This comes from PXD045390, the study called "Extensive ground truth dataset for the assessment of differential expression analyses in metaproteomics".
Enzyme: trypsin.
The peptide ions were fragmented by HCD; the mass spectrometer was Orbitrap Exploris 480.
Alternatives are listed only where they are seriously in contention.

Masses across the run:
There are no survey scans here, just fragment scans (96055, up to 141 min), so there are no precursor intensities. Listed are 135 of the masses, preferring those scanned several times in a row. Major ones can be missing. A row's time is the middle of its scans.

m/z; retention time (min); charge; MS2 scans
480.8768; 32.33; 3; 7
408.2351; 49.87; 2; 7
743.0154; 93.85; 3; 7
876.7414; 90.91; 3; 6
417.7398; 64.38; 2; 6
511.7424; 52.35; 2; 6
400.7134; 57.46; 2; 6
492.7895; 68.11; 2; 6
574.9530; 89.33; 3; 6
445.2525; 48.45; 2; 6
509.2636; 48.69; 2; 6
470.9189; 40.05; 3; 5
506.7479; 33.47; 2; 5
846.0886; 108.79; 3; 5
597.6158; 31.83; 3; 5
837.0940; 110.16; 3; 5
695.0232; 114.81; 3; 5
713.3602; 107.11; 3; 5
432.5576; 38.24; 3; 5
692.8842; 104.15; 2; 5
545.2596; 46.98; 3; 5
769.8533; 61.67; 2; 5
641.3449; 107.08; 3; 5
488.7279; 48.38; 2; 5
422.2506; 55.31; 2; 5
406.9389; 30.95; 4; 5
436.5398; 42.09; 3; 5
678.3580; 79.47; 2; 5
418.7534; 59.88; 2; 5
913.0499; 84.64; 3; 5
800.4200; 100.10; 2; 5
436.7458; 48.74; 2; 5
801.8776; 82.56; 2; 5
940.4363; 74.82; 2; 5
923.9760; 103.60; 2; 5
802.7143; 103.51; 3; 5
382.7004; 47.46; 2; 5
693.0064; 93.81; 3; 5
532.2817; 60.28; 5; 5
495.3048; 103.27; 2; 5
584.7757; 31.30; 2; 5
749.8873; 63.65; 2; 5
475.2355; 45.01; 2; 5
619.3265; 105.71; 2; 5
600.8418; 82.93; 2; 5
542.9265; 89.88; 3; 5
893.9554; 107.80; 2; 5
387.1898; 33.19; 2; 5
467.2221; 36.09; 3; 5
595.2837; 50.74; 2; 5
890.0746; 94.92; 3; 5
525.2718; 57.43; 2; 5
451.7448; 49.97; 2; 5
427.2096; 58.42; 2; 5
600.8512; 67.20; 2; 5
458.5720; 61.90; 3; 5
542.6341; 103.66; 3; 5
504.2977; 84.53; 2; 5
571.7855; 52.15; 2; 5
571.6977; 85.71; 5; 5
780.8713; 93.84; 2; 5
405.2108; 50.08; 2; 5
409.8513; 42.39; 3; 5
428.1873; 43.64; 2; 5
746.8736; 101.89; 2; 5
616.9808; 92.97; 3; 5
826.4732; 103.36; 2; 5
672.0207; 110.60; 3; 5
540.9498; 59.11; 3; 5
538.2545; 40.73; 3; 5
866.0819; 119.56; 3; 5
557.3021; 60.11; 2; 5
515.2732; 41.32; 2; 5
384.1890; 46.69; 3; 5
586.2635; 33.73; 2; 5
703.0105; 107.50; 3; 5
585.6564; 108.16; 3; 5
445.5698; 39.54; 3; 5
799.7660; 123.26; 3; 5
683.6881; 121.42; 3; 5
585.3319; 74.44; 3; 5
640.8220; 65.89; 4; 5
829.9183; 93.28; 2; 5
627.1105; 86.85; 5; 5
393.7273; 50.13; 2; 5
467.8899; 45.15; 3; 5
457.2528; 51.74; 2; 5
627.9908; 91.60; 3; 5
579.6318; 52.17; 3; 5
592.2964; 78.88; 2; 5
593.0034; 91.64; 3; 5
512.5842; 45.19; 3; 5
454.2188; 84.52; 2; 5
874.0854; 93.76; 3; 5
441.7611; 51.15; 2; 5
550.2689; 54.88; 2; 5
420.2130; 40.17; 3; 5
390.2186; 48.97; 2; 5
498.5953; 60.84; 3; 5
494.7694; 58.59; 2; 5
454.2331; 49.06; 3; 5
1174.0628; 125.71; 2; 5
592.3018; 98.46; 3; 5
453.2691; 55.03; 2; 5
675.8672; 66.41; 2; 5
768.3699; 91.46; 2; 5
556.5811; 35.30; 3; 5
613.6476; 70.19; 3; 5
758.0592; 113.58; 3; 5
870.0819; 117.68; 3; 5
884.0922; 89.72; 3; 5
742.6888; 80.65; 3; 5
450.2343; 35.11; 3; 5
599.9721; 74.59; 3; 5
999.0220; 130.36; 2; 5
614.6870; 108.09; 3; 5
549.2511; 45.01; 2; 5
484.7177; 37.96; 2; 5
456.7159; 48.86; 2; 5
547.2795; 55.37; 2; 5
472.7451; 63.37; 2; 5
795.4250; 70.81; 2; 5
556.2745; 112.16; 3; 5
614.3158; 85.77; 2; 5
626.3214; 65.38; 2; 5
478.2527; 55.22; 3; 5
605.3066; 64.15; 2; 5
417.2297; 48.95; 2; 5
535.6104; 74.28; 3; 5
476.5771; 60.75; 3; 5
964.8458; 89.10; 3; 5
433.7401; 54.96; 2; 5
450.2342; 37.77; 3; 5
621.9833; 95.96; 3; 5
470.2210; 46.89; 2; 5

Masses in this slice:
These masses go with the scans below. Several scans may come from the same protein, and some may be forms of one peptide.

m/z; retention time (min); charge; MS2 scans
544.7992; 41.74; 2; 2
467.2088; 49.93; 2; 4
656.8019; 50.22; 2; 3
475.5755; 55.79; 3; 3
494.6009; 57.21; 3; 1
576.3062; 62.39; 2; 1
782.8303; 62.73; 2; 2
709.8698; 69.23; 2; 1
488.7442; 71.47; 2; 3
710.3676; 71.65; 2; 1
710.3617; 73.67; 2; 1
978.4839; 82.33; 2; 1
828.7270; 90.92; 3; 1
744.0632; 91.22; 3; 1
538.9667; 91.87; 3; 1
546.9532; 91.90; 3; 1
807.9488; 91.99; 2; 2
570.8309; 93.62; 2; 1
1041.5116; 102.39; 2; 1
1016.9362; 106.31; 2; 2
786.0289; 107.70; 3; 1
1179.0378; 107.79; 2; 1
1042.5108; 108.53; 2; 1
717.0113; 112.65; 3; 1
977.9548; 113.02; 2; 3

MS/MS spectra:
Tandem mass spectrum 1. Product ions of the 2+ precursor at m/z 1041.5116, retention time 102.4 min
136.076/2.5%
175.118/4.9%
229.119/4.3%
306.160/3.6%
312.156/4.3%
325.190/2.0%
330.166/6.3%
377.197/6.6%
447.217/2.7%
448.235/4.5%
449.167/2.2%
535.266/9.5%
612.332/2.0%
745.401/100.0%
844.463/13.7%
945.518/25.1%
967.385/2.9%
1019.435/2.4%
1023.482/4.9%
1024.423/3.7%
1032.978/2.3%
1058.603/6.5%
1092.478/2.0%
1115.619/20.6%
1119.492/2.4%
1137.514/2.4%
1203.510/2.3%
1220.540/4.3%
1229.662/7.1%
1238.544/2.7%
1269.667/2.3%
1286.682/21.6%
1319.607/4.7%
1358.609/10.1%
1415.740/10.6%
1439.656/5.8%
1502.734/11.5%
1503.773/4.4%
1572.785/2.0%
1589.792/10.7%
Candidates, best first:
#1 IDTYSSEGNGLTVPISAAMR | high
Source protein: Conserved hypothetical exported protein (RL4535, Q1MAL9, Rhizobium johnstonii)
Fragment annotation: {"136.08": "immonium Y", "175.12": "y1+", "229.12": "b2+", "306.16": "y2+", "312.16": "b3-H2O+", "330.17": "b3+", "377.20": "y3+", "448.24": "y4+", "535.27": "y5+", "745.40": "y7+", "844.46": "y8+", "945.52": "y9+", "967.39": "b9+", "1024.42": "b10+", "1058.60": "y10+", "1115.62": "y11+", "1119.49": "b11-H2O+", "1137.51": "b11+", "1220.54": "b12-H2O+", "1229.66": "y12+", "1238.54": "b12+", "1269.67": "y13-NH3+", "1286.68": "y13+", "1319.61": "b13-H2O+", "1415.74": "y14+", "1502.73": "y15+", "1572.79": "y16-NH3+", "1589.79": "y16+"}

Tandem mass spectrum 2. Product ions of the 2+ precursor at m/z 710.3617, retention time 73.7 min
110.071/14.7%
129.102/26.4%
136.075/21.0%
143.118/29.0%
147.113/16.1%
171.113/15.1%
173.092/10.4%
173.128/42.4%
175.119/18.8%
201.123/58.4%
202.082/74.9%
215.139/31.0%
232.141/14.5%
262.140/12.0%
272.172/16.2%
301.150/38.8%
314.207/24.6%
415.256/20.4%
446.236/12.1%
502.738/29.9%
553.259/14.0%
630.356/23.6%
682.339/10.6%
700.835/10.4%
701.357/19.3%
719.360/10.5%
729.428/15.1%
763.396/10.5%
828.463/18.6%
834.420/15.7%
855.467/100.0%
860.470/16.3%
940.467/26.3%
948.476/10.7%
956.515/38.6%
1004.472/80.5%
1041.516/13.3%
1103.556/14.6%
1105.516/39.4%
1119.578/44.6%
Candidates, best first:
#1 SNVYTPQAIVN[+0.9840]GR | fairly high
Source protein: Conserved hypothetical exported protein (RL4535, Q1MAL9, Rhizobium johnstonii)
Fragment annotation: {"136.08": "immonium Y", "175.12": "y1+", "202.08": "b2+", "232.14": "y2+", "301.15": "b3+", "446.24": "y4+", "630.36": "y6+", "701.36": "precursor-H2O++", "855.47": "y8+", "956.52": "y9+", "1119.58": "y10+"}

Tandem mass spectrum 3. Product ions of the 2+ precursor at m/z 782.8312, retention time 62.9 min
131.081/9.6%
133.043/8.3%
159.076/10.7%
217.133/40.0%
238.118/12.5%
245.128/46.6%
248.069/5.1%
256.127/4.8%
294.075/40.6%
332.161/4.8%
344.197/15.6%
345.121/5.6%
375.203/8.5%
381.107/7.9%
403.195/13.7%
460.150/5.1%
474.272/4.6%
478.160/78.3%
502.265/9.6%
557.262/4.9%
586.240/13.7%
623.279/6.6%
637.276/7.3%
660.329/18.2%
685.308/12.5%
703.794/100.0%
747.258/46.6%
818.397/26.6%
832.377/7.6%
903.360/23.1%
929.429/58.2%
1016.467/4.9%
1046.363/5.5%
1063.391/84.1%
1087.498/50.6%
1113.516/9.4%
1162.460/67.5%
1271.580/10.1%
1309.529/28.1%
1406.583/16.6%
Candidates, best first:
#1 ASPFVC[+57.0215]RPGDPSC[+57.0215]D | high
Source protein: SH3b domain-containing protein (RL0155, Q1MN08, Rhizobium johnstonii)
Fragment annotation: {"131.08": "a2+", "133.04": "immonium C(cam)", "159.08": "b2+", "217.13": "int PF-CO", "238.12": "b3-H2O+", "245.13": "int PF", "248.07": "int SC[+57.0215]", "256.13": "b3+", "294.08": "y2+", "332.16": "int SPF", "344.20": "int PFV", "345.12": "int PSC[+57.0215]", "375.20": "a4+", "381.11": "y3+", "403.20": "b4+", "460.15": "y4-H2O+", "474.27": "a5+", "478.16": "y4+", "502.27": "b5+", "660.33": "int PFVC[+57.0215]R", "703.79": "y12++", "747.26": "y7+", "818.40": "b7+", "903.36": "y8+", "1046.36": "y9-NH3+", "1063.39": "y9+", "1087.50": "b10+", "1162.46": "y10+", "1271.58": "b12+", "1309.53": "y11+", "1406.58": "y12+"}

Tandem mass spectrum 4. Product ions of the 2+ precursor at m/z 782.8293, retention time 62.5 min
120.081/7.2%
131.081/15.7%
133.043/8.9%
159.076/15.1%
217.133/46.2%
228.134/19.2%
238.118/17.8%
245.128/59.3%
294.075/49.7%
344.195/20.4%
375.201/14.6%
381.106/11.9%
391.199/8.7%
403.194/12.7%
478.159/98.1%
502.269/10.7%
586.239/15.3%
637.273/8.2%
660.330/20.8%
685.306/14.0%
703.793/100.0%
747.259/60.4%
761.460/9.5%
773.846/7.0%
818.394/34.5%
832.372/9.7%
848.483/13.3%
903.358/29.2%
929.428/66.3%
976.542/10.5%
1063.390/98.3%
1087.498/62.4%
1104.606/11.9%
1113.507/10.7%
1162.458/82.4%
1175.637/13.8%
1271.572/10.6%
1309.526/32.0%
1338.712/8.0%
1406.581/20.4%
The same precursor as scan 3 and at about the same time. Shared peaks include scan 3's y4+, y7+, y8+, y9+, y10+, y11+, y12+ and y12++.
Candidates, best first:
#1 ASPFVC[+57.0215]RPGDPSC[+57.0215]D | high
Source protein: SH3b domain-containing protein (RL0155, Q1MN08, Rhizobium johnstonii)
Fragment annotation: {"120.08": "immonium F", "131.08": "a2+", "133.04": "immonium C(cam)", "159.08": "b2+", "217.13": "int PF-CO", "228.13": "a3+", "238.12": "b3-H2O+", "245.13": "int PF", "294.08": "y2+", "344.20": "int PFV", "375.20": "a4+", "381.11": "y3+", "403.19": "b4+", "478.16": "y4+", "502.27": "b5+", "660.33": "int PFVC[+57.0215]R", "703.79": "y12++", "747.26": "y7+", "818.39": "b7+", "903.36": "y8+", "1063.39": "y9+", "1087.50": "b10+", "1162.46": "y10+", "1271.57": "b12+", "1309.53": "y11+", "1406.58": "y12+"}
Probable second peptide in the scan: LNYAQQSPELFKK (2+), giving b3+ 391.20, y7+ 848.48, y8+ 976.54, y9+ 1104.61, y10+ 1175.64

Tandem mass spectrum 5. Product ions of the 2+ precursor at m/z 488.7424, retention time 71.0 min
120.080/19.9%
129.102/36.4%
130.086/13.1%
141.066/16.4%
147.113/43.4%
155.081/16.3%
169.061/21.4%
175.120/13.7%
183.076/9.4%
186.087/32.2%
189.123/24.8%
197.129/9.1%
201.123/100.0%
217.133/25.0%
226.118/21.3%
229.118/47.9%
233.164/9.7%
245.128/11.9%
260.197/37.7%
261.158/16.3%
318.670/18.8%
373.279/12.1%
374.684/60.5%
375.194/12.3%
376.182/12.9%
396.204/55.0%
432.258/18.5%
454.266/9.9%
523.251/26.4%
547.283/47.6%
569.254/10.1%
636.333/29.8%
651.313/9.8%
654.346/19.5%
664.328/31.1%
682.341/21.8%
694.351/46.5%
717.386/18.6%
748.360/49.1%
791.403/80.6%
Candidates, best first:
#1 DLPQFN[+0.9840]GGK | high
Source protein: SH3b domain-containing protein (RL0155, Q1MN08, Rhizobium johnstonii)
Fragment annotation: {"120.08": "immonium F", "129.10": "y1-H2O+", "130.09": "y1-NH3+", "147.11": "y1+", "201.12": "a2+", "229.12": "b2+", "261.16": "y3+", "374.68": "y7++", "376.18": "y4+", "523.25": "y5+", "651.31": "y6+", "748.36": "y7+"}

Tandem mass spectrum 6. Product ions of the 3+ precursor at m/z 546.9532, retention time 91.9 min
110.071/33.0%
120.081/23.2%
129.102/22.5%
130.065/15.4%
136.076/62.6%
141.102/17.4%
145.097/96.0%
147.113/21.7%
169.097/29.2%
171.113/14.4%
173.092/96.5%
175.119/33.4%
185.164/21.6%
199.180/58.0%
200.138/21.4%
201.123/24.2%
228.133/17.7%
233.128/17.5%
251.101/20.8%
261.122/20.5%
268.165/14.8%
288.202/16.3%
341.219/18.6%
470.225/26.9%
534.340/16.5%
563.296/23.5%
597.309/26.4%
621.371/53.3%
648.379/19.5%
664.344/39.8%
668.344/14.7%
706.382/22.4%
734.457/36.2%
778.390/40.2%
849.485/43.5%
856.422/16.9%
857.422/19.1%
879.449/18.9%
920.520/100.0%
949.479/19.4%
Candidates, best first:
#1 YPAVAVVPAGSSVEIR and an aluminium ion in place of three protons (+23.958 Da), position not fixed by the fragments | very low
#2 AVANWEAYLTLLM[+15.9949]K | very low
Different peptides fit this precursor.
Source protein: SH3b domain-containing protein (RL0155, Q1MN08, Rhizobium johnstonii), if the peptide is right
Fragment annotation (top candidate): {"136.08": "immonium Y", "175.12": "y1+", "233.13": "a2+", "261.12": "b2+", "288.20": "y2+", "470.23": "y9++"}

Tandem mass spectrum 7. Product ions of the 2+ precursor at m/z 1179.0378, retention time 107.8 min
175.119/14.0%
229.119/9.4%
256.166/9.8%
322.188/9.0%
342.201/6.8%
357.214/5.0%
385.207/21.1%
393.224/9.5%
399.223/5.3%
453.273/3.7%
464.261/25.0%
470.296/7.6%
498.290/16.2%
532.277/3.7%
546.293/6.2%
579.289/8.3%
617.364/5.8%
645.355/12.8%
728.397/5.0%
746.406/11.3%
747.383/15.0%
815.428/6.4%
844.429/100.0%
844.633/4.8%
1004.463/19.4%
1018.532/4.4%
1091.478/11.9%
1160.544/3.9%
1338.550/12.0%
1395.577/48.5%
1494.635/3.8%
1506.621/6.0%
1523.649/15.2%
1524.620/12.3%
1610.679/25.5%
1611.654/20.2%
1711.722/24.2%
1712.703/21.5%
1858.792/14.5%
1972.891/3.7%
Candidates, best first:
#1 GVVELFTSQGC[+57.0215]SSC[+57.0215]PPADAAFR selected as M+1 | high
Source protein: Conserved hypothetical exported protein (RL4535, Q1MAL9, Rhizobium johnstonii)
Fragment annotation: {"175.12": "y1+", "229.12": "int VE", "256.17": "b3+", "322.19": "y2+", "342.20": "int VEL", "357.21": "a4+", "385.21": "b4+", "393.22": "y3+", "464.26": "y4+", "470.30": "a5+", "498.29": "b5+", "579.29": "y5+", "617.36": "a6+", "645.36": "b6+", "728.40": "b7-H2O+", "746.41": "b7+", "747.38": "y7+", "815.43": "b8-H2O+", "844.43": "y8+", "1004.46": "y9+", "1018.53": "b10+", "1091.48": "y10+", "1160.54": "b11-H2O+", "1338.55": "y12+", "1395.58": "y13+", "1494.64": "b14-H2O+", "1506.62": "y14-NH3+", "1523.65": "y14+", "1610.68": "y15+", "1711.72": "y16+", "1858.79": "y17+"}

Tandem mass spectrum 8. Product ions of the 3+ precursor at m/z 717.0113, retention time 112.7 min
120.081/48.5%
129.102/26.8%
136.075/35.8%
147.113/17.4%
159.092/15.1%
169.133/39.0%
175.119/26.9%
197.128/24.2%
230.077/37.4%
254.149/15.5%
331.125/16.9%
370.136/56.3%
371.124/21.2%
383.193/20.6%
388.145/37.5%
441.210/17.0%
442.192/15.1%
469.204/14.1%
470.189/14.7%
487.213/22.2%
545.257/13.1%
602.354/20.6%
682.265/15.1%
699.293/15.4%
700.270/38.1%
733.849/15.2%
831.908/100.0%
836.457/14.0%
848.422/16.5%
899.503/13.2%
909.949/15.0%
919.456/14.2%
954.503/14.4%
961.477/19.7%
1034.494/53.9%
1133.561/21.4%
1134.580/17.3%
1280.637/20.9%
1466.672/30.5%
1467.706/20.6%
Candidates, best first:
#1 DNTGVPVGEFVDAMDAEVKR | high
Source protein: GFO/IDH/MocA family oxidoreductase (pRL90282, Q1M8G0, Rhizobium johnstonii)
Fragment annotation: {"120.08": "immonium F", "169.13": "int VP-CO", "175.12": "y1+", "197.13": "int VP", "230.08": "b2+", "254.15": "int GVP", "331.13": "b3+", "370.14": "b4-H2O+", "371.12": "b4-NH3+", "383.19": "int PVGE", "388.15": "b4+", "469.20": "b5-H2O+", "470.19": "b5-NH3+", "487.21": "b5+", "602.35": "y5+", "733.85": "y13++", "831.91": "y15++", "848.42": "y7+", "909.95": "y17++", "919.46": "y8+", "1034.49": "y9+", "1133.56": "y10+", "1280.64": "y11+", "1466.67": "y13+"}

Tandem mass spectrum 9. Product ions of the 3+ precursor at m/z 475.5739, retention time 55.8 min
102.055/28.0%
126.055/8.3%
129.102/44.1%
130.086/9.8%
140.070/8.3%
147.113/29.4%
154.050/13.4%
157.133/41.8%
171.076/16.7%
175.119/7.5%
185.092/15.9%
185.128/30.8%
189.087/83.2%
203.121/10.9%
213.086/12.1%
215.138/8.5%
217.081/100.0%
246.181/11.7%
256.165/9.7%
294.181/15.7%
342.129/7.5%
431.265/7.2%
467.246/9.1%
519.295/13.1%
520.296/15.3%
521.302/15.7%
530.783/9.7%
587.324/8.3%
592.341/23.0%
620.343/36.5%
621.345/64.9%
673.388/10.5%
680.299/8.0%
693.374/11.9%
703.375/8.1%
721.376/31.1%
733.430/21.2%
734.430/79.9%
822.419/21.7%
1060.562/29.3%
Candidates, best first:
#1 DHLAGADLNGINSK | low
Source protein: Conserved hypothetical exported protein (RL4535, Q1MAL9, Rhizobium johnstonii), if the peptide is right
Fragment annotation: {"129.10": "y1-H2O+", "130.09": "y1-NH3+", "147.11": "y1+", "680.30": "b7+"}

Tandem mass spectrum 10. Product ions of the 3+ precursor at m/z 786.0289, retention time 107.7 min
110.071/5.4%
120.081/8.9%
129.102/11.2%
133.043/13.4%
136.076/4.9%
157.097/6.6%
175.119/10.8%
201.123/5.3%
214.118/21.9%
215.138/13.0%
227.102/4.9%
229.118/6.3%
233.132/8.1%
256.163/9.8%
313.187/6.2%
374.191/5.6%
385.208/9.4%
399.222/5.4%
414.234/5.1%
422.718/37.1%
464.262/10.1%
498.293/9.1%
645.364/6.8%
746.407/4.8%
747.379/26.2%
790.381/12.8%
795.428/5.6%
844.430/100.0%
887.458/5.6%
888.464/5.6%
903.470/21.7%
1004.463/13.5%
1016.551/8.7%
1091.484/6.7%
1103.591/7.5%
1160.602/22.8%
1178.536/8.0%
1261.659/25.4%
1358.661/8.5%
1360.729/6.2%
Candidates, best first:
#1 GVVELFTSQGC[+57.0215]SSC[+57.0215]PPADAAFR | high
Source protein: Conserved hypothetical exported protein (RL4535, Q1MAL9, Rhizobium johnstonii)
Fragment annotation: {"120.08": "immonium F", "129.10": "a2+", "133.04": "immonium C(cam)", "157.10": "b2+", "175.12": "y1+", "201.12": "int VE-CO", "229.12": "int VE", "256.16": "b3+", "374.19": "y7++", "385.21": "b4+", "422.72": "y8++", "464.26": "y4+", "498.29": "b5+", "645.36": "b6+", "746.41": "b7+", "747.38": "y7+", "844.43": "y8+", "1004.46": "y9+", "1091.48": "y10+", "1178.54": "b11+"}

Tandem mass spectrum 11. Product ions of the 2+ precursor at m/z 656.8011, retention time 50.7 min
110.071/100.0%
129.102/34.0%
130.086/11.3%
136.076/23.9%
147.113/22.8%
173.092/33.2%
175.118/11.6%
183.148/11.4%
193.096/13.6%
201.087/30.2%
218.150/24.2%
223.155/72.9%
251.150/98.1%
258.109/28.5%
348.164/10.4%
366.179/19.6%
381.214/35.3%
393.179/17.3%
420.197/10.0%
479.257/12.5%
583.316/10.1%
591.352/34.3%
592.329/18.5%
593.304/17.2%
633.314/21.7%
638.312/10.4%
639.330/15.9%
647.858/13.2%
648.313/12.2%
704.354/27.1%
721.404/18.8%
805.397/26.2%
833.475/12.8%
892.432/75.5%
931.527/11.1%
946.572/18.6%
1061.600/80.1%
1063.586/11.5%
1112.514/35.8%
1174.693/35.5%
Candidates, best first:
#1 AEGYSTANVNMR | high
Source protein: SH3b domain-containing protein (RL0155, Q1MN08, Rhizobium johnstonii)
Fragment annotation: {"136.08": "immonium Y", "173.09": "a2+", "175.12": "y1+", "201.09": "b2+", "258.11": "b3+", "420.20": "y3+", "633.31": "y5+", "704.35": "y6+", "805.40": "y7+", "892.43": "y8+", "1112.51": "y10+"}

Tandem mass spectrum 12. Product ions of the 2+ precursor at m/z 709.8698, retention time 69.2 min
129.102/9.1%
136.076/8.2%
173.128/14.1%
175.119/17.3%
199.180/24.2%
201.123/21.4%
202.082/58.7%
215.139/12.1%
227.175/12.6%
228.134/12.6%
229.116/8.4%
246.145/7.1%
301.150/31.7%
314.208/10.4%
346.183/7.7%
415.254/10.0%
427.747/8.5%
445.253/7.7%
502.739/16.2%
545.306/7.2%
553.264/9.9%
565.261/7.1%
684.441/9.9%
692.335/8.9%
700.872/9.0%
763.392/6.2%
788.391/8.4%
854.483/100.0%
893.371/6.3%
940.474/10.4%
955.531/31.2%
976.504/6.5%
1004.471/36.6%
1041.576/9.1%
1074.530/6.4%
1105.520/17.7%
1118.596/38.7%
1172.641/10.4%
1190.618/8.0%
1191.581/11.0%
Against scan 2, the neutral mass is about 0.98 Da lighter. Recurring here: that scan's b2+, b3+ and y1+. Moved by the same mass: that scan's y4+ to 445.25, y8+ to 854.48, y9+ to 955.53, y10+ to 1118.60.
Candidates, best first:
#1 SNVYTPQAIVNGR | high
Source protein: Conserved hypothetical exported protein (RL4535, Q1MAL9, Rhizobium johnstonii)
Fragment annotation: {"136.08": "immonium Y", "175.12": "y1+", "202.08": "b2+", "301.15": "b3+", "346.18": "y3+", "427.75": "y8++", "445.25": "y4+", "565.26": "b5+", "700.87": "precursor-H2O++", "854.48": "y8+", "955.53": "y9+", "1118.60": "y10+"}
Probable second peptide in the scan: SLITPEM[+15.9949]QAAVDK (2+), giving b2+ 201.12, b3+ 314.21, b4+ 415.25, y9+ 1004.47, y10+ 1105.52

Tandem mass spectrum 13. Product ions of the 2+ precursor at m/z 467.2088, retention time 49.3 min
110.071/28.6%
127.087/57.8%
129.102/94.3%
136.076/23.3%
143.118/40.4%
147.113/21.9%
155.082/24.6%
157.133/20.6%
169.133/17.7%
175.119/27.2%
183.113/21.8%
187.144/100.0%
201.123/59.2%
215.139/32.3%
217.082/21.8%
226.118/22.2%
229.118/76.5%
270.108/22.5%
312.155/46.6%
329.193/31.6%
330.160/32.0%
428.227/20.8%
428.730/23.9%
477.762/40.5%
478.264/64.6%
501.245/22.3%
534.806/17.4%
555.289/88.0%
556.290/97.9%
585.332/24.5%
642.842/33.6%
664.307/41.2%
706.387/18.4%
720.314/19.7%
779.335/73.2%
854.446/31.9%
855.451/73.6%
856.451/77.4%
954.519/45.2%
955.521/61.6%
Candidates, best first:
#1 GPDYYYR | high
Source protein: SH3b domain-containing protein (RL0155, Q1MN08, Rhizobium johnstonii)
Fragment annotation: {"127.09": "a2+", "136.08": "immonium Y", "155.08": "b2+", "175.12": "y1+", "270.11": "b3+", "501.25": "y3+", "664.31": "y4+", "779.34": "y5+"}

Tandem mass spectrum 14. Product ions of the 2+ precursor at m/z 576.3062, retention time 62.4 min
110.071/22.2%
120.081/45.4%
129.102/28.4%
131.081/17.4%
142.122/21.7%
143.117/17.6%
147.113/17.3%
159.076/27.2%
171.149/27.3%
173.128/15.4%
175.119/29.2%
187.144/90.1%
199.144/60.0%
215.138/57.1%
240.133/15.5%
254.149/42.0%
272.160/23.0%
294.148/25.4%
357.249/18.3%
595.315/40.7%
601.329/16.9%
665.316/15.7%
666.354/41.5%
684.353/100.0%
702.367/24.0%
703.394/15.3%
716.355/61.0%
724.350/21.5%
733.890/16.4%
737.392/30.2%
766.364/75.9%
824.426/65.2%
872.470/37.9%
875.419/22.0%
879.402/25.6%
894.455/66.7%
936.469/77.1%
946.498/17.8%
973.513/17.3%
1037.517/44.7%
Candidates, best first:
#1 ASVGLEYGVEK | fairly high
Source protein: GFO/IDH/MocA family oxidoreductase (pRL90282, Q1M8G0, Rhizobium johnstonii)
Fragment annotation: {"129.10": "y1-H2O+", "131.08": "a2+", "147.11": "y1+", "159.08": "b2+", "240.13": "b3-H2O+", "724.35": "y6+", "894.46": "y8+"}
Probable second peptide in the scan: ITGITEEIM[+15.9949]K (2+), giving b2+ 215.14, b3+ 272.16, y2+ 294.15, y5+ 665.32, y6+ 766.36, y8+ 936.47, y9+ 1037.52

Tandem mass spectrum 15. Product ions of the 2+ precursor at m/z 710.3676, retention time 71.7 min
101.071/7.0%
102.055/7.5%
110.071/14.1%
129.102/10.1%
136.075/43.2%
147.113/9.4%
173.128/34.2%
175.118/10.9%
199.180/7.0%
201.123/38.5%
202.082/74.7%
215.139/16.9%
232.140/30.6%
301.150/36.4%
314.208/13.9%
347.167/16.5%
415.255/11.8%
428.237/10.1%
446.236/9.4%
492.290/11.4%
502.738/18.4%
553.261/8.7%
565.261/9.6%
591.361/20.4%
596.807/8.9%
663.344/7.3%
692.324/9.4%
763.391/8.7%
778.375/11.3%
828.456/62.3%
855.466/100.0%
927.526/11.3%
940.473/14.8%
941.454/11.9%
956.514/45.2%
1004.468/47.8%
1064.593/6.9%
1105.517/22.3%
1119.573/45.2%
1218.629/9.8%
The same precursor as scan 2, but 2 min earlier. Shared peaks include scan 2's b2+, b3+, y1+, y2+, y4+, y8+, y9+ and y10+.
Candidates, best first:
#1 SNVYTPQAIVN[+0.9840]GR | high
Source protein: Conserved hypothetical exported protein (RL4535, Q1MAL9, Rhizobium johnstonii)
Fragment annotation: {"101.07": "immonium Q", "136.08": "immonium Y", "175.12": "y1+", "202.08": "b2+", "232.14": "y2+", "301.15": "b3+", "347.17": "y3+", "428.24": "y8++", "446.24": "y4+", "565.26": "b5+", "855.47": "y8+", "956.51": "y9+", "1119.57": "y10+"}

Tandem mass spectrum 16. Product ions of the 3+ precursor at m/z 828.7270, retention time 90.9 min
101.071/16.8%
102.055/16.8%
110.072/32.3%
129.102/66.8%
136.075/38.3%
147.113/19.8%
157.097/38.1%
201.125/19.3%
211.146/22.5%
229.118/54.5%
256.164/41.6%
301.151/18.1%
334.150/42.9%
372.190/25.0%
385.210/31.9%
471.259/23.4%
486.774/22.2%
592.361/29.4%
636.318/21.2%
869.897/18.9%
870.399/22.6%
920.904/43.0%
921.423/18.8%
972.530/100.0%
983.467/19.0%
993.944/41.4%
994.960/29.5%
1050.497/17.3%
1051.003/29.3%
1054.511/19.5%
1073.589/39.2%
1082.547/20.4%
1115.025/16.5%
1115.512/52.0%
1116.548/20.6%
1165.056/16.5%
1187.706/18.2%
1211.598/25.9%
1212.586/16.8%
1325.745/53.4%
Compared with scan 10, the neutral mass is about 128.09 Da heavier. Recurring here: scan 10's b2+, b3+ and b4+. Shifted by that mass, divided by the ion's charge: that scan's y4+ to 592.36 (y5+ here), y8+ to 972.53 (y9+ here), y8++ to 486.77 (y9++ here).
Candidates, best first:
#1 GVVELFTSQGC[+57.0215]SSC[+57.0215]PPADAAFRK | fairly high
Source protein: Conserved hypothetical exported protein (RL4535, Q1MAL9, Rhizobium johnstonii)
Fragment annotation: {"101.07": "immonium Q", "102.06": "immonium E", "129.10": "a2+", "147.11": "y1+", "157.10": "b2+", "201.13": "int VE-CO", "229.12": "int VE", "256.16": "b3+", "385.21": "b4+", "486.77": "y9++", "592.36": "y5+", "869.90": "y16++", "870.40": "y16++ M+1", "972.53": "y9+", "993.94": "y18++", "1050.50": "y19++", "1051.00": "y19++ M+1", "1115.03": "y20++", "1115.51": "y10-NH3+"}

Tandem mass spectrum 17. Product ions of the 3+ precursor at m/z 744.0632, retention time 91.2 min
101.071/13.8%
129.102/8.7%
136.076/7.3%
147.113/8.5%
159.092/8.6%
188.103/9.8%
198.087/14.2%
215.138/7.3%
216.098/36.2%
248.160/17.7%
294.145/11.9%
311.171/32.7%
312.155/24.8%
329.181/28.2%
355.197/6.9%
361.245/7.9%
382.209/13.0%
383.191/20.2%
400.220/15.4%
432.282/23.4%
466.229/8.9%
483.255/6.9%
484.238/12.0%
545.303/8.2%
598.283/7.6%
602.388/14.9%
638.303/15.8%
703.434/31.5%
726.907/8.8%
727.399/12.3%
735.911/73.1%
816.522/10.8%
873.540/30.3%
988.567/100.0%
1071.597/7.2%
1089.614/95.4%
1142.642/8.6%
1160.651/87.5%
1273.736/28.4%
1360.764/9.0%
Candidates, best first: not identified

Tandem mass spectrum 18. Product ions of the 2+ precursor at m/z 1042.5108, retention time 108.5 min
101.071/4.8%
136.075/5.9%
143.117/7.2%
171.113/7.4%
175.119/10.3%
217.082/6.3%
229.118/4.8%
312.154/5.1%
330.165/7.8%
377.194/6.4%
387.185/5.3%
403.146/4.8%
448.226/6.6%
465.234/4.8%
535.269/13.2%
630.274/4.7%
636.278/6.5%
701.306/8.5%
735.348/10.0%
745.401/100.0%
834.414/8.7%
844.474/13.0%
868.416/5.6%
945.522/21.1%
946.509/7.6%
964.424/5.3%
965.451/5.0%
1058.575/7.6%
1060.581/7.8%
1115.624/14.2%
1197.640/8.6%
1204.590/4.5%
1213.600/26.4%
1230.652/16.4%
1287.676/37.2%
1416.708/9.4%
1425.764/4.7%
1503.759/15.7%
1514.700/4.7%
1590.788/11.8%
Candidates, best first:
#1 IDTYSSEGN[+0.9840]GLTVPISAAMR selected as M+1 | fairly high
Source protein: Conserved hypothetical exported protein (RL4535, Q1MAL9, Rhizobium johnstonii)
Fragment annotation: {"136.08": "immonium Y", "143.12": "int GL-CO", "171.11": "int GL", "175.12": "y1+", "217.08": "int DT", "229.12": "b2+", "312.15": "b3-H2O+", "330.17": "b3+", "377.19": "y3+", "387.19": "int N[+0.9840]GLT", "448.23": "y4+", "535.27": "y5+", "745.40": "y7+", "844.47": "y8+", "868.42": "y17-H2O++", "945.52": "y9+", "1115.62": "y11+", "1230.65": "y12+", "1287.68": "y13+", "1416.71": "y14+", "1503.76": "y15+", "1590.79": "y16+"}

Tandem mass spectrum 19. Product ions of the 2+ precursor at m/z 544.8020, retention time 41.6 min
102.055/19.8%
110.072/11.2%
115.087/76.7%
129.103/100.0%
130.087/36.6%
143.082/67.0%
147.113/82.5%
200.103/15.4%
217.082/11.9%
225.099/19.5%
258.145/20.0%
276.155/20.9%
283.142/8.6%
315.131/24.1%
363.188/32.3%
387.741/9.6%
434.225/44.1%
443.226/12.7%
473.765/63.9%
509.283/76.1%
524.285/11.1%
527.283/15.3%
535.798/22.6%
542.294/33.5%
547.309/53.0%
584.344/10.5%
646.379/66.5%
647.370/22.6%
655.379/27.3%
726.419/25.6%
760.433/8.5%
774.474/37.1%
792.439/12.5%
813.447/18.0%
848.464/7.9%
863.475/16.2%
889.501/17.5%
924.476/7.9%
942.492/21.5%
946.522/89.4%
Candidates, best first:
#1 AAIKEAQTEK | medium
Fragment annotation: {"102.06": "immonium E", "115.09": "a2+", "129.10": "y1-H2O+", "130.09": "y1-NH3+", "143.08": "b2+", "147.11": "y1+", "200.10": "int AQ", "258.15": "y2-H2O+", "276.16": "y2+", "473.77": "y8++", "509.28": "y9++", "535.80": "precursor-H2O++", "584.34": "b6+", "813.45": "b8+", "924.48": "b9-H2O+", "942.49": "b9+", "946.52": "y8+"}

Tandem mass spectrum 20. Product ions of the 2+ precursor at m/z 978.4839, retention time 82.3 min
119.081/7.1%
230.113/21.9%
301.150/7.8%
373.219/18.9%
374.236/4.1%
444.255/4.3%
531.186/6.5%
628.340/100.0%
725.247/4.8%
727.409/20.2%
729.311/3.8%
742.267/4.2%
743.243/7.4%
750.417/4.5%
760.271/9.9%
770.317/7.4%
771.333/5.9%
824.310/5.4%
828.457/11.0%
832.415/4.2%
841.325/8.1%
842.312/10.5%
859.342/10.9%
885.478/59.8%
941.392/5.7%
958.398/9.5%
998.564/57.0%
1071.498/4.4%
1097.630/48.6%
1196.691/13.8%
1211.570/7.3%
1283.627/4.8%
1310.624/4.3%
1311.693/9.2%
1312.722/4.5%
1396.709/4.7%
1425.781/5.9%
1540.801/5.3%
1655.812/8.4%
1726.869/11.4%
Candidates, best first:
#1 TQADDNDVVLGTVPSAPTR | high
Source protein: Transmembrane protein (RL1718, Q1MIJ7, Rhizobium johnstonii)
Fragment annotation: {"230.11": "b2+", "301.15": "b3+", "373.22": "y3+", "444.26": "y4+", "628.34": "y6+", "727.41": "y7+", "742.27": "b7-H2O+", "743.24": "b7-NH3+", "760.27": "b7+", "828.46": "y8+", "841.33": "b8-H2O+", "842.31": "b8-NH3+", "859.34": "b8+", "885.48": "y9+", "941.39": "b9-NH3+", "958.40": "b9+", "998.56": "y10+", "1071.50": "b10+", "1097.63": "y11+", "1196.69": "y12+", "1310.62": "b13-H2O+", "1425.78": "y14+", "1540.80": "y15+", "1655.81": "y16+", "1726.87": "y17+"}

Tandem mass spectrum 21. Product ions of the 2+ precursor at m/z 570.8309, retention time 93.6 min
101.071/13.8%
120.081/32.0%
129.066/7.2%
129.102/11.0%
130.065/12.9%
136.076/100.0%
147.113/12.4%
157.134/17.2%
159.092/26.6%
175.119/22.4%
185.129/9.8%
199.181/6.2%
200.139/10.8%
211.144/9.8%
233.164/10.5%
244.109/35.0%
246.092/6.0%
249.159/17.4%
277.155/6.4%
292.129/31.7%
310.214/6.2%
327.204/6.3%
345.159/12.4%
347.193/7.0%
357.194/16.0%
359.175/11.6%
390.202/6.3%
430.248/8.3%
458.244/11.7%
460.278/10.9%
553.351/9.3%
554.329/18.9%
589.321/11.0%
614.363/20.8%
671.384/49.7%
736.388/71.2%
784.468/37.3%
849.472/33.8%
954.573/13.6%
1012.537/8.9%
Candidates, best first:
#1 WGIIGPGTIAR | high
Source protein: GFO/IDH/MocA family oxidoreductase (pRL90282, Q1M8G0, Rhizobium johnstonii)
Fragment annotation: {"159.09": "immonium W", "175.12": "y1+", "244.11": "b2+", "357.19": "b3+", "614.36": "y6+", "671.38": "y7+", "784.47": "y8+", "954.57": "y10+"}
Probable second peptide in the scan: GAYLFELAEK (2+), giving b2+ 129.07, y1+ 147.11, b3+ 292.13, y3+ 347.19, y4+ 460.28, y5+ 589.32, y6+ 736.39, y7+ 849.47, y8+ 1012.54

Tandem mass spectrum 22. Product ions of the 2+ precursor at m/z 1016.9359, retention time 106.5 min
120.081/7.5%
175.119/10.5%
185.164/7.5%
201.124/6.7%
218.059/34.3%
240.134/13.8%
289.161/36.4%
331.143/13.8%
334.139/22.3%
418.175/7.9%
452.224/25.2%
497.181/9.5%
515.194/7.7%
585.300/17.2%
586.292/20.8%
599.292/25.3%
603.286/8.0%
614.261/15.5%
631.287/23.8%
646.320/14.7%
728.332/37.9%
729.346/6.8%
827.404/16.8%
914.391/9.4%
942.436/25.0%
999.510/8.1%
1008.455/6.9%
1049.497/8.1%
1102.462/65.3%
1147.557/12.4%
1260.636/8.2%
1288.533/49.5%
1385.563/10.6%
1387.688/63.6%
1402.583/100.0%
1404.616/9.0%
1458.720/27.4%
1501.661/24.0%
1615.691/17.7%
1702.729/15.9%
Candidates, best first:
#1 GC[+57.0215]LSNVNWC[+57.0215]DVEFYGGR | high
Source protein: SH3b domain-containing protein (RL0155, Q1MN08, Rhizobium johnstonii)
Fragment annotation: {"120.08": "immonium F", "175.12": "y1+", "201.12": "int LS", "218.06": "b2+", "289.16": "y3+", "331.14": "b3+", "418.18": "b4+", "452.22": "y4+", "515.19": "b5-NH3+", "599.29": "y5+", "614.26": "b6-NH3+", "631.29": "b6+", "728.33": "y6+", "827.40": "y7+", "914.39": "b8-NH3+", "942.44": "y8+", "1102.46": "y9+", "1288.53": "y10+", "1385.56": "y11-NH3+", "1402.58": "y11+", "1501.66": "y12+", "1615.69": "y13+", "1702.73": "y14+"}
Probable second peptide in the scan: FADLQAPLQTLC[+57.0215]EENGVK (2+), giving b3+ 334.14, b6+ 646.32, y9+ 1049.50, y12+ 1387.69, y13+ 1458.72

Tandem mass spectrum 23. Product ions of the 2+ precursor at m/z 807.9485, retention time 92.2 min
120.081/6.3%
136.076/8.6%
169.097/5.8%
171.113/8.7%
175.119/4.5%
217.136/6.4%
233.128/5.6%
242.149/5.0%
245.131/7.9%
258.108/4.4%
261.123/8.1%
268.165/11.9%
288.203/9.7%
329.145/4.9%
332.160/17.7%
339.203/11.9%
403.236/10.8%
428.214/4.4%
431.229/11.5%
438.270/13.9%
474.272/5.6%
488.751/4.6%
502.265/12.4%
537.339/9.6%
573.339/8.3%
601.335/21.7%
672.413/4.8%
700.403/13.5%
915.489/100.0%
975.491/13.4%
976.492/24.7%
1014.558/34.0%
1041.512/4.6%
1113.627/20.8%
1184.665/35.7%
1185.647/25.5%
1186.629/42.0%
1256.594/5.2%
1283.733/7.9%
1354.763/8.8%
Candidates, best first:
#1 YPAVAVVPAGSSVEIR | high
Source protein: SH3b domain-containing protein (RL0155, Q1MN08, Rhizobium johnstonii)
Fragment annotation: {"136.08": "immonium Y", "169.10": "int PA", "171.11": "int AV", "175.12": "y1+", "233.13": "a2+", "242.15": "int AVA", "261.12": "b2+", "268.17": "int PAV", "288.20": "y2+", "332.16": "b3+", "339.20": "int PAVA", "403.24": "a4+", "431.23": "b4+", "438.27": "int PAVAV", "474.27": "a5+", "502.27": "b5+", "537.34": "int PAVAVV", "573.34": "a6+", "601.34": "b6+", "700.40": "b7+", "915.49": "y9+", "1014.56": "y10+", "1113.63": "y11+", "1184.67": "y12+", "1283.73": "y13+", "1354.76": "y14+"}

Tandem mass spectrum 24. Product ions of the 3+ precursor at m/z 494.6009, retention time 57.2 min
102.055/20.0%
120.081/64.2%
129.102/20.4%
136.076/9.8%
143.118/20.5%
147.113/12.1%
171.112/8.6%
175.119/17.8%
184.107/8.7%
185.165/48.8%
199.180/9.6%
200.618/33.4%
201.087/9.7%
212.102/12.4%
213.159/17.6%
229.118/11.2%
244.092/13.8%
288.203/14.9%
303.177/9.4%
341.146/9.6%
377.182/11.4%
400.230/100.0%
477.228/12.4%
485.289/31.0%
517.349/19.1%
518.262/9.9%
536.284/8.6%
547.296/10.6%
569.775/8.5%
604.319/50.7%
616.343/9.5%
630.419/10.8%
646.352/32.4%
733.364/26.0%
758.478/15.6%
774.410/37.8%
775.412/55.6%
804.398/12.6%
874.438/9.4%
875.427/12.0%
Candidates, best first:
#1 NPAKPGLAEGFPGAR | high
Source protein: GFO/IDH/MocA family oxidoreductase (pRL90282, Q1M8G0, Rhizobium johnstonii)
Fragment annotation: {"102.06": "immonium E", "120.08": "immonium F", "143.12": "int GL-CO", "171.11": "int GL", "175.12": "y1+", "184.11": "a2+", "200.62": "y4++", "201.09": "int AE", "212.10": "b2+", "303.18": "y3+", "400.23": "y4+", "536.28": "y11++", "547.30": "y5+", "604.32": "y6+", "733.36": "y7+", "804.40": "y8+"}

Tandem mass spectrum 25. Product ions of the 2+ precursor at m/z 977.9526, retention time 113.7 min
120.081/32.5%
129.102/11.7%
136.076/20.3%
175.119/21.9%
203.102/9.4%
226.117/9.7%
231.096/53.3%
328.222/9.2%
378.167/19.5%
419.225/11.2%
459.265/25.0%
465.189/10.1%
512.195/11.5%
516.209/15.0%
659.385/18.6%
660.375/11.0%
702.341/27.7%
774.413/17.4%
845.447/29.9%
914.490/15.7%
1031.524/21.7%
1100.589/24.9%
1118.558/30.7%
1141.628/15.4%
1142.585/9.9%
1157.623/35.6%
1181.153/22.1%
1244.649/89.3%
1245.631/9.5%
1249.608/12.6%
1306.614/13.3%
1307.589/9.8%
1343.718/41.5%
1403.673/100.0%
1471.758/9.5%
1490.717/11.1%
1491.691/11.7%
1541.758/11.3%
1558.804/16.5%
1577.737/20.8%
Candidates, best first:
#1 TEFSSPGMSWADSIGNLR | high
Source protein: GFO/IDH/MocA family oxidoreductase (pRL90282, Q1M8G0, Rhizobium johnstonii)
Fragment annotation: {"120.08": "immonium F", "175.12": "y1+", "203.10": "a2+", "231.10": "b2+", "378.17": "b3+", "459.27": "y4+", "465.19": "b4+", "659.39": "y6+", "702.34": "y13++", "774.41": "y7+", "845.45": "y8+", "1031.52": "y9+", "1118.56": "y10+", "1249.61": "y11+", "1306.61": "y12+", "1403.67": "y13+", "1490.72": "y14+", "1577.74": "y15+"}

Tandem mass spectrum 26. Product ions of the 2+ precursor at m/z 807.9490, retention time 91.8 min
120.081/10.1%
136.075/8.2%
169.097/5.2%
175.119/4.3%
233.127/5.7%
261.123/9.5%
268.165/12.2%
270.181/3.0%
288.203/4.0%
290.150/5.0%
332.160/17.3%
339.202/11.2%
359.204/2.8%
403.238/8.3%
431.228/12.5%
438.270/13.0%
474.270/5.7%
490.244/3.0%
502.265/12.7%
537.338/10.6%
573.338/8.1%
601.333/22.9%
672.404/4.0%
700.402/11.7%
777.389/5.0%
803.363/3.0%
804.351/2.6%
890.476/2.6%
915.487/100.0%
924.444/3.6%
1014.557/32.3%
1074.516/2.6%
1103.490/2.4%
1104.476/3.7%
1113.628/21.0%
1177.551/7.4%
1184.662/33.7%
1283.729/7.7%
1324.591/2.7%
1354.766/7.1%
The same precursor as scan 23 and at about the same time. Recurring here: scan 23's y1+, y2+, y9+, y10+, y11+, y12+, y13+ and y14+.
Candidates, best first:
#1 YPAVAVVPAGSSVEIR | high
Source protein: SH3b domain-containing protein (RL0155, Q1MN08, Rhizobium johnstonii)
Fragment annotation: {"136.08": "immonium Y", "169.10": "int PA", "175.12": "y1+", "233.13": "a2+", "261.12": "b2+", "268.17": "int PAV", "270.18": "int VAV", "288.20": "y2+", "332.16": "b3+", "339.20": "int PAVA", "431.23": "b4+", "438.27": "int PAVAV", "474.27": "a5+", "502.27": "b5+", "537.34": "int PAVAVV", "573.34": "a6+", "601.33": "b6+", "672.40": "a7+", "700.40": "b7+", "915.49": "y9+", "1014.56": "y10+", "1113.63": "y11+", "1184.66": "y12+", "1283.73": "y13+", "1354.77": "y14+"}

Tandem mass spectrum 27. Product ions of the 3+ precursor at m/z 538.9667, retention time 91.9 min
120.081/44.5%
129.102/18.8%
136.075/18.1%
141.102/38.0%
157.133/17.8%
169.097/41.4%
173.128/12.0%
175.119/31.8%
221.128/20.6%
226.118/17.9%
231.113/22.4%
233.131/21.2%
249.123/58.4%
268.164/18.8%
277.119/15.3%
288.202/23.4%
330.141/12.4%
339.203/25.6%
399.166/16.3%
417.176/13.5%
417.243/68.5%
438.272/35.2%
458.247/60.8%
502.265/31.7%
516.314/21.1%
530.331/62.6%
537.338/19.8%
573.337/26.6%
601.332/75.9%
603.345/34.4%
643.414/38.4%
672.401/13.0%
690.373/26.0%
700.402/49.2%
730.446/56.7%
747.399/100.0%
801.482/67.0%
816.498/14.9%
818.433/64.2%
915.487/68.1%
Same neutral mass as scan 23, at another charge and at about the same time. The peaks in common include scan 23's b5+, b6+, b7+, y1+, y2+ and y9+.
Candidates, best first:
#1 YPAVAVVPAGSSVEIR | high
Source protein: SH3b domain-containing protein (RL0155, Q1MN08, Rhizobium johnstonii)
Fragment annotation: {"136.08": "immonium Y", "141.10": "int PA-CO", "169.10": "int PA", "175.12": "y1+", "226.12": "int PAG", "233.13": "a2+", "268.16": "int PAV", "288.20": "y2+", "339.20": "int PAVA", "417.24": "y3+", "438.27": "int PAVAV", "458.25": "y9++", "502.27": "b5+", "516.31": "y4+", "537.34": "int PAVAVV", "573.34": "a6+", "601.33": "b6+", "603.35": "y5+", "672.40": "a7+", "690.37": "y6+", "700.40": "b7+", "747.40": "y7+", "818.43": "y8+", "915.49": "y9+"}
Probable second peptide in the scan: EFASLIIER (2+), giving b2+ 277.12, y4+ 530.33, y5+ 643.41, y6+ 730.45, y7+ 801.48

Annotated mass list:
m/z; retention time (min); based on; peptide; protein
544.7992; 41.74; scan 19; AAIKEAQTEK (uncertain); -
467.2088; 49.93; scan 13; GPDYYYR; SH3b domain-containing protein (Q1MN08)
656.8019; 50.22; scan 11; AEGYSTANVNMR; SH3b domain-containing protein (Q1MN08)
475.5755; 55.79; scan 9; DHLAGADLNGINSK (uncertain); Conserved hypothetical exported protein (Q1MAL9), if the peptide is right
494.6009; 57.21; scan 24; NPAKPGLAEGFPGAR; GFO/IDH/MocA family oxidoreductase (Q1M8G0)
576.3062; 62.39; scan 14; ASVGLEYGVEK; GFO/IDH/MocA family oxidoreductase (Q1M8G0)
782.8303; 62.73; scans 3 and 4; ASPFVC[+57.0215]RPGDPSC[+57.0215]D; SH3b domain-containing protein (Q1MN08)
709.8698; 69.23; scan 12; SNVYTPQAIVNGR; Conserved hypothetical exported protein (Q1MAL9)
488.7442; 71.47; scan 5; DLPQFN[+0.9840]GGK; SH3b domain-containing protein (Q1MN08)
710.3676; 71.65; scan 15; SNVYTPQAIVN[+0.9840]GR; Conserved hypothetical exported protein (Q1MAL9)
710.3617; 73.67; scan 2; SNVYTPQAIVN[+0.9840]GR; Conserved hypothetical exported protein (Q1MAL9)
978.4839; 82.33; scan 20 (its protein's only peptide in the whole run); TQADDNDVVLGTVPSAPTR; Transmembrane protein (Q1MIJ7) (rests on one peptide)
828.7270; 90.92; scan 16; GVVELFTSQGC[+57.0215]SSC[+57.0215]PPADAAFRK; Conserved hypothetical exported protein (Q1MAL9)
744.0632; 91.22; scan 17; unassigned; -
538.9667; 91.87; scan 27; YPAVAVVPAGSSVEIR; SH3b domain-containing protein (Q1MN08)
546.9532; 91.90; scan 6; YPAVAVVPAGSSVEIR and an aluminium ion in place of three protons (+23.958 Da), position not fixed by the fragments (only a guess); SH3b domain-containing protein (Q1MN08), if the peptide is right
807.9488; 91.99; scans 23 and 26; YPAVAVVPAGSSVEIR; SH3b domain-containing protein (Q1MN08)
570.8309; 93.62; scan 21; WGIIGPGTIAR; GFO/IDH/MocA family oxidoreductase (Q1M8G0)
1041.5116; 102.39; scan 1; IDTYSSEGNGLTVPISAAMR; Conserved hypothetical exported protein (Q1MAL9)
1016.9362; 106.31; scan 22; GC[+57.0215]LSNVNWC[+57.0215]DVEFYGGR; SH3b domain-containing protein (Q1MN08)
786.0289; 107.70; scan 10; GVVELFTSQGC[+57.0215]SSC[+57.0215]PPADAAFR; Conserved hypothetical exported protein (Q1MAL9)
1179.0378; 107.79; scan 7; GVVELFTSQGC[+57.0215]SSC[+57.0215]PPADAAFR selected as M+1; Conserved hypothetical exported protein (Q1MAL9)
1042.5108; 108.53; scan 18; IDTYSSEGN[+0.9840]GLTVPISAAMR selected as M+1; Conserved hypothetical exported protein (Q1MAL9)
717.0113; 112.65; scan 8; DNTGVPVGEFVDAMDAEVKR; GFO/IDH/MocA family oxidoreductase (Q1M8G0)
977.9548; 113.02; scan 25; TEFSSPGMSWADSIGNLR; GFO/IDH/MocA family oxidoreductase (Q1M8G0)

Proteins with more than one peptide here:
- Scans 1, 2, 7, 10, 12, 15, 16 and 18: 4 peptides of Conserved hypothetical exported protein (RL4535, Q1MAL9, Rhizobium johnstonii). These scans cover residues 28-50, 95-107 and 122-141 of its 246 residues. Scan 9 may belong here too.
- Scans 3, 4, 5, 11, 13, 22, 23, 26 and 27: 6 peptides of SH3b domain-containing protein (RL0155, Q1MN08, Rhizobium johnstonii). These scans cover residues 24-35, 42-74, 133-139, 184-192 and 203-216 of its 216 residues. Scan 6 may belong here too.
- Scans 8, 14, 21, 24 and 25: 5 peptides of GFO/IDH/MocA family oxidoreductase (pRL90282, Q1M8G0, Rhizobium johnstonii). These scans cover residues 9-19, 40-54, 311-328, 335-345 and 477-496 of its 667 residues.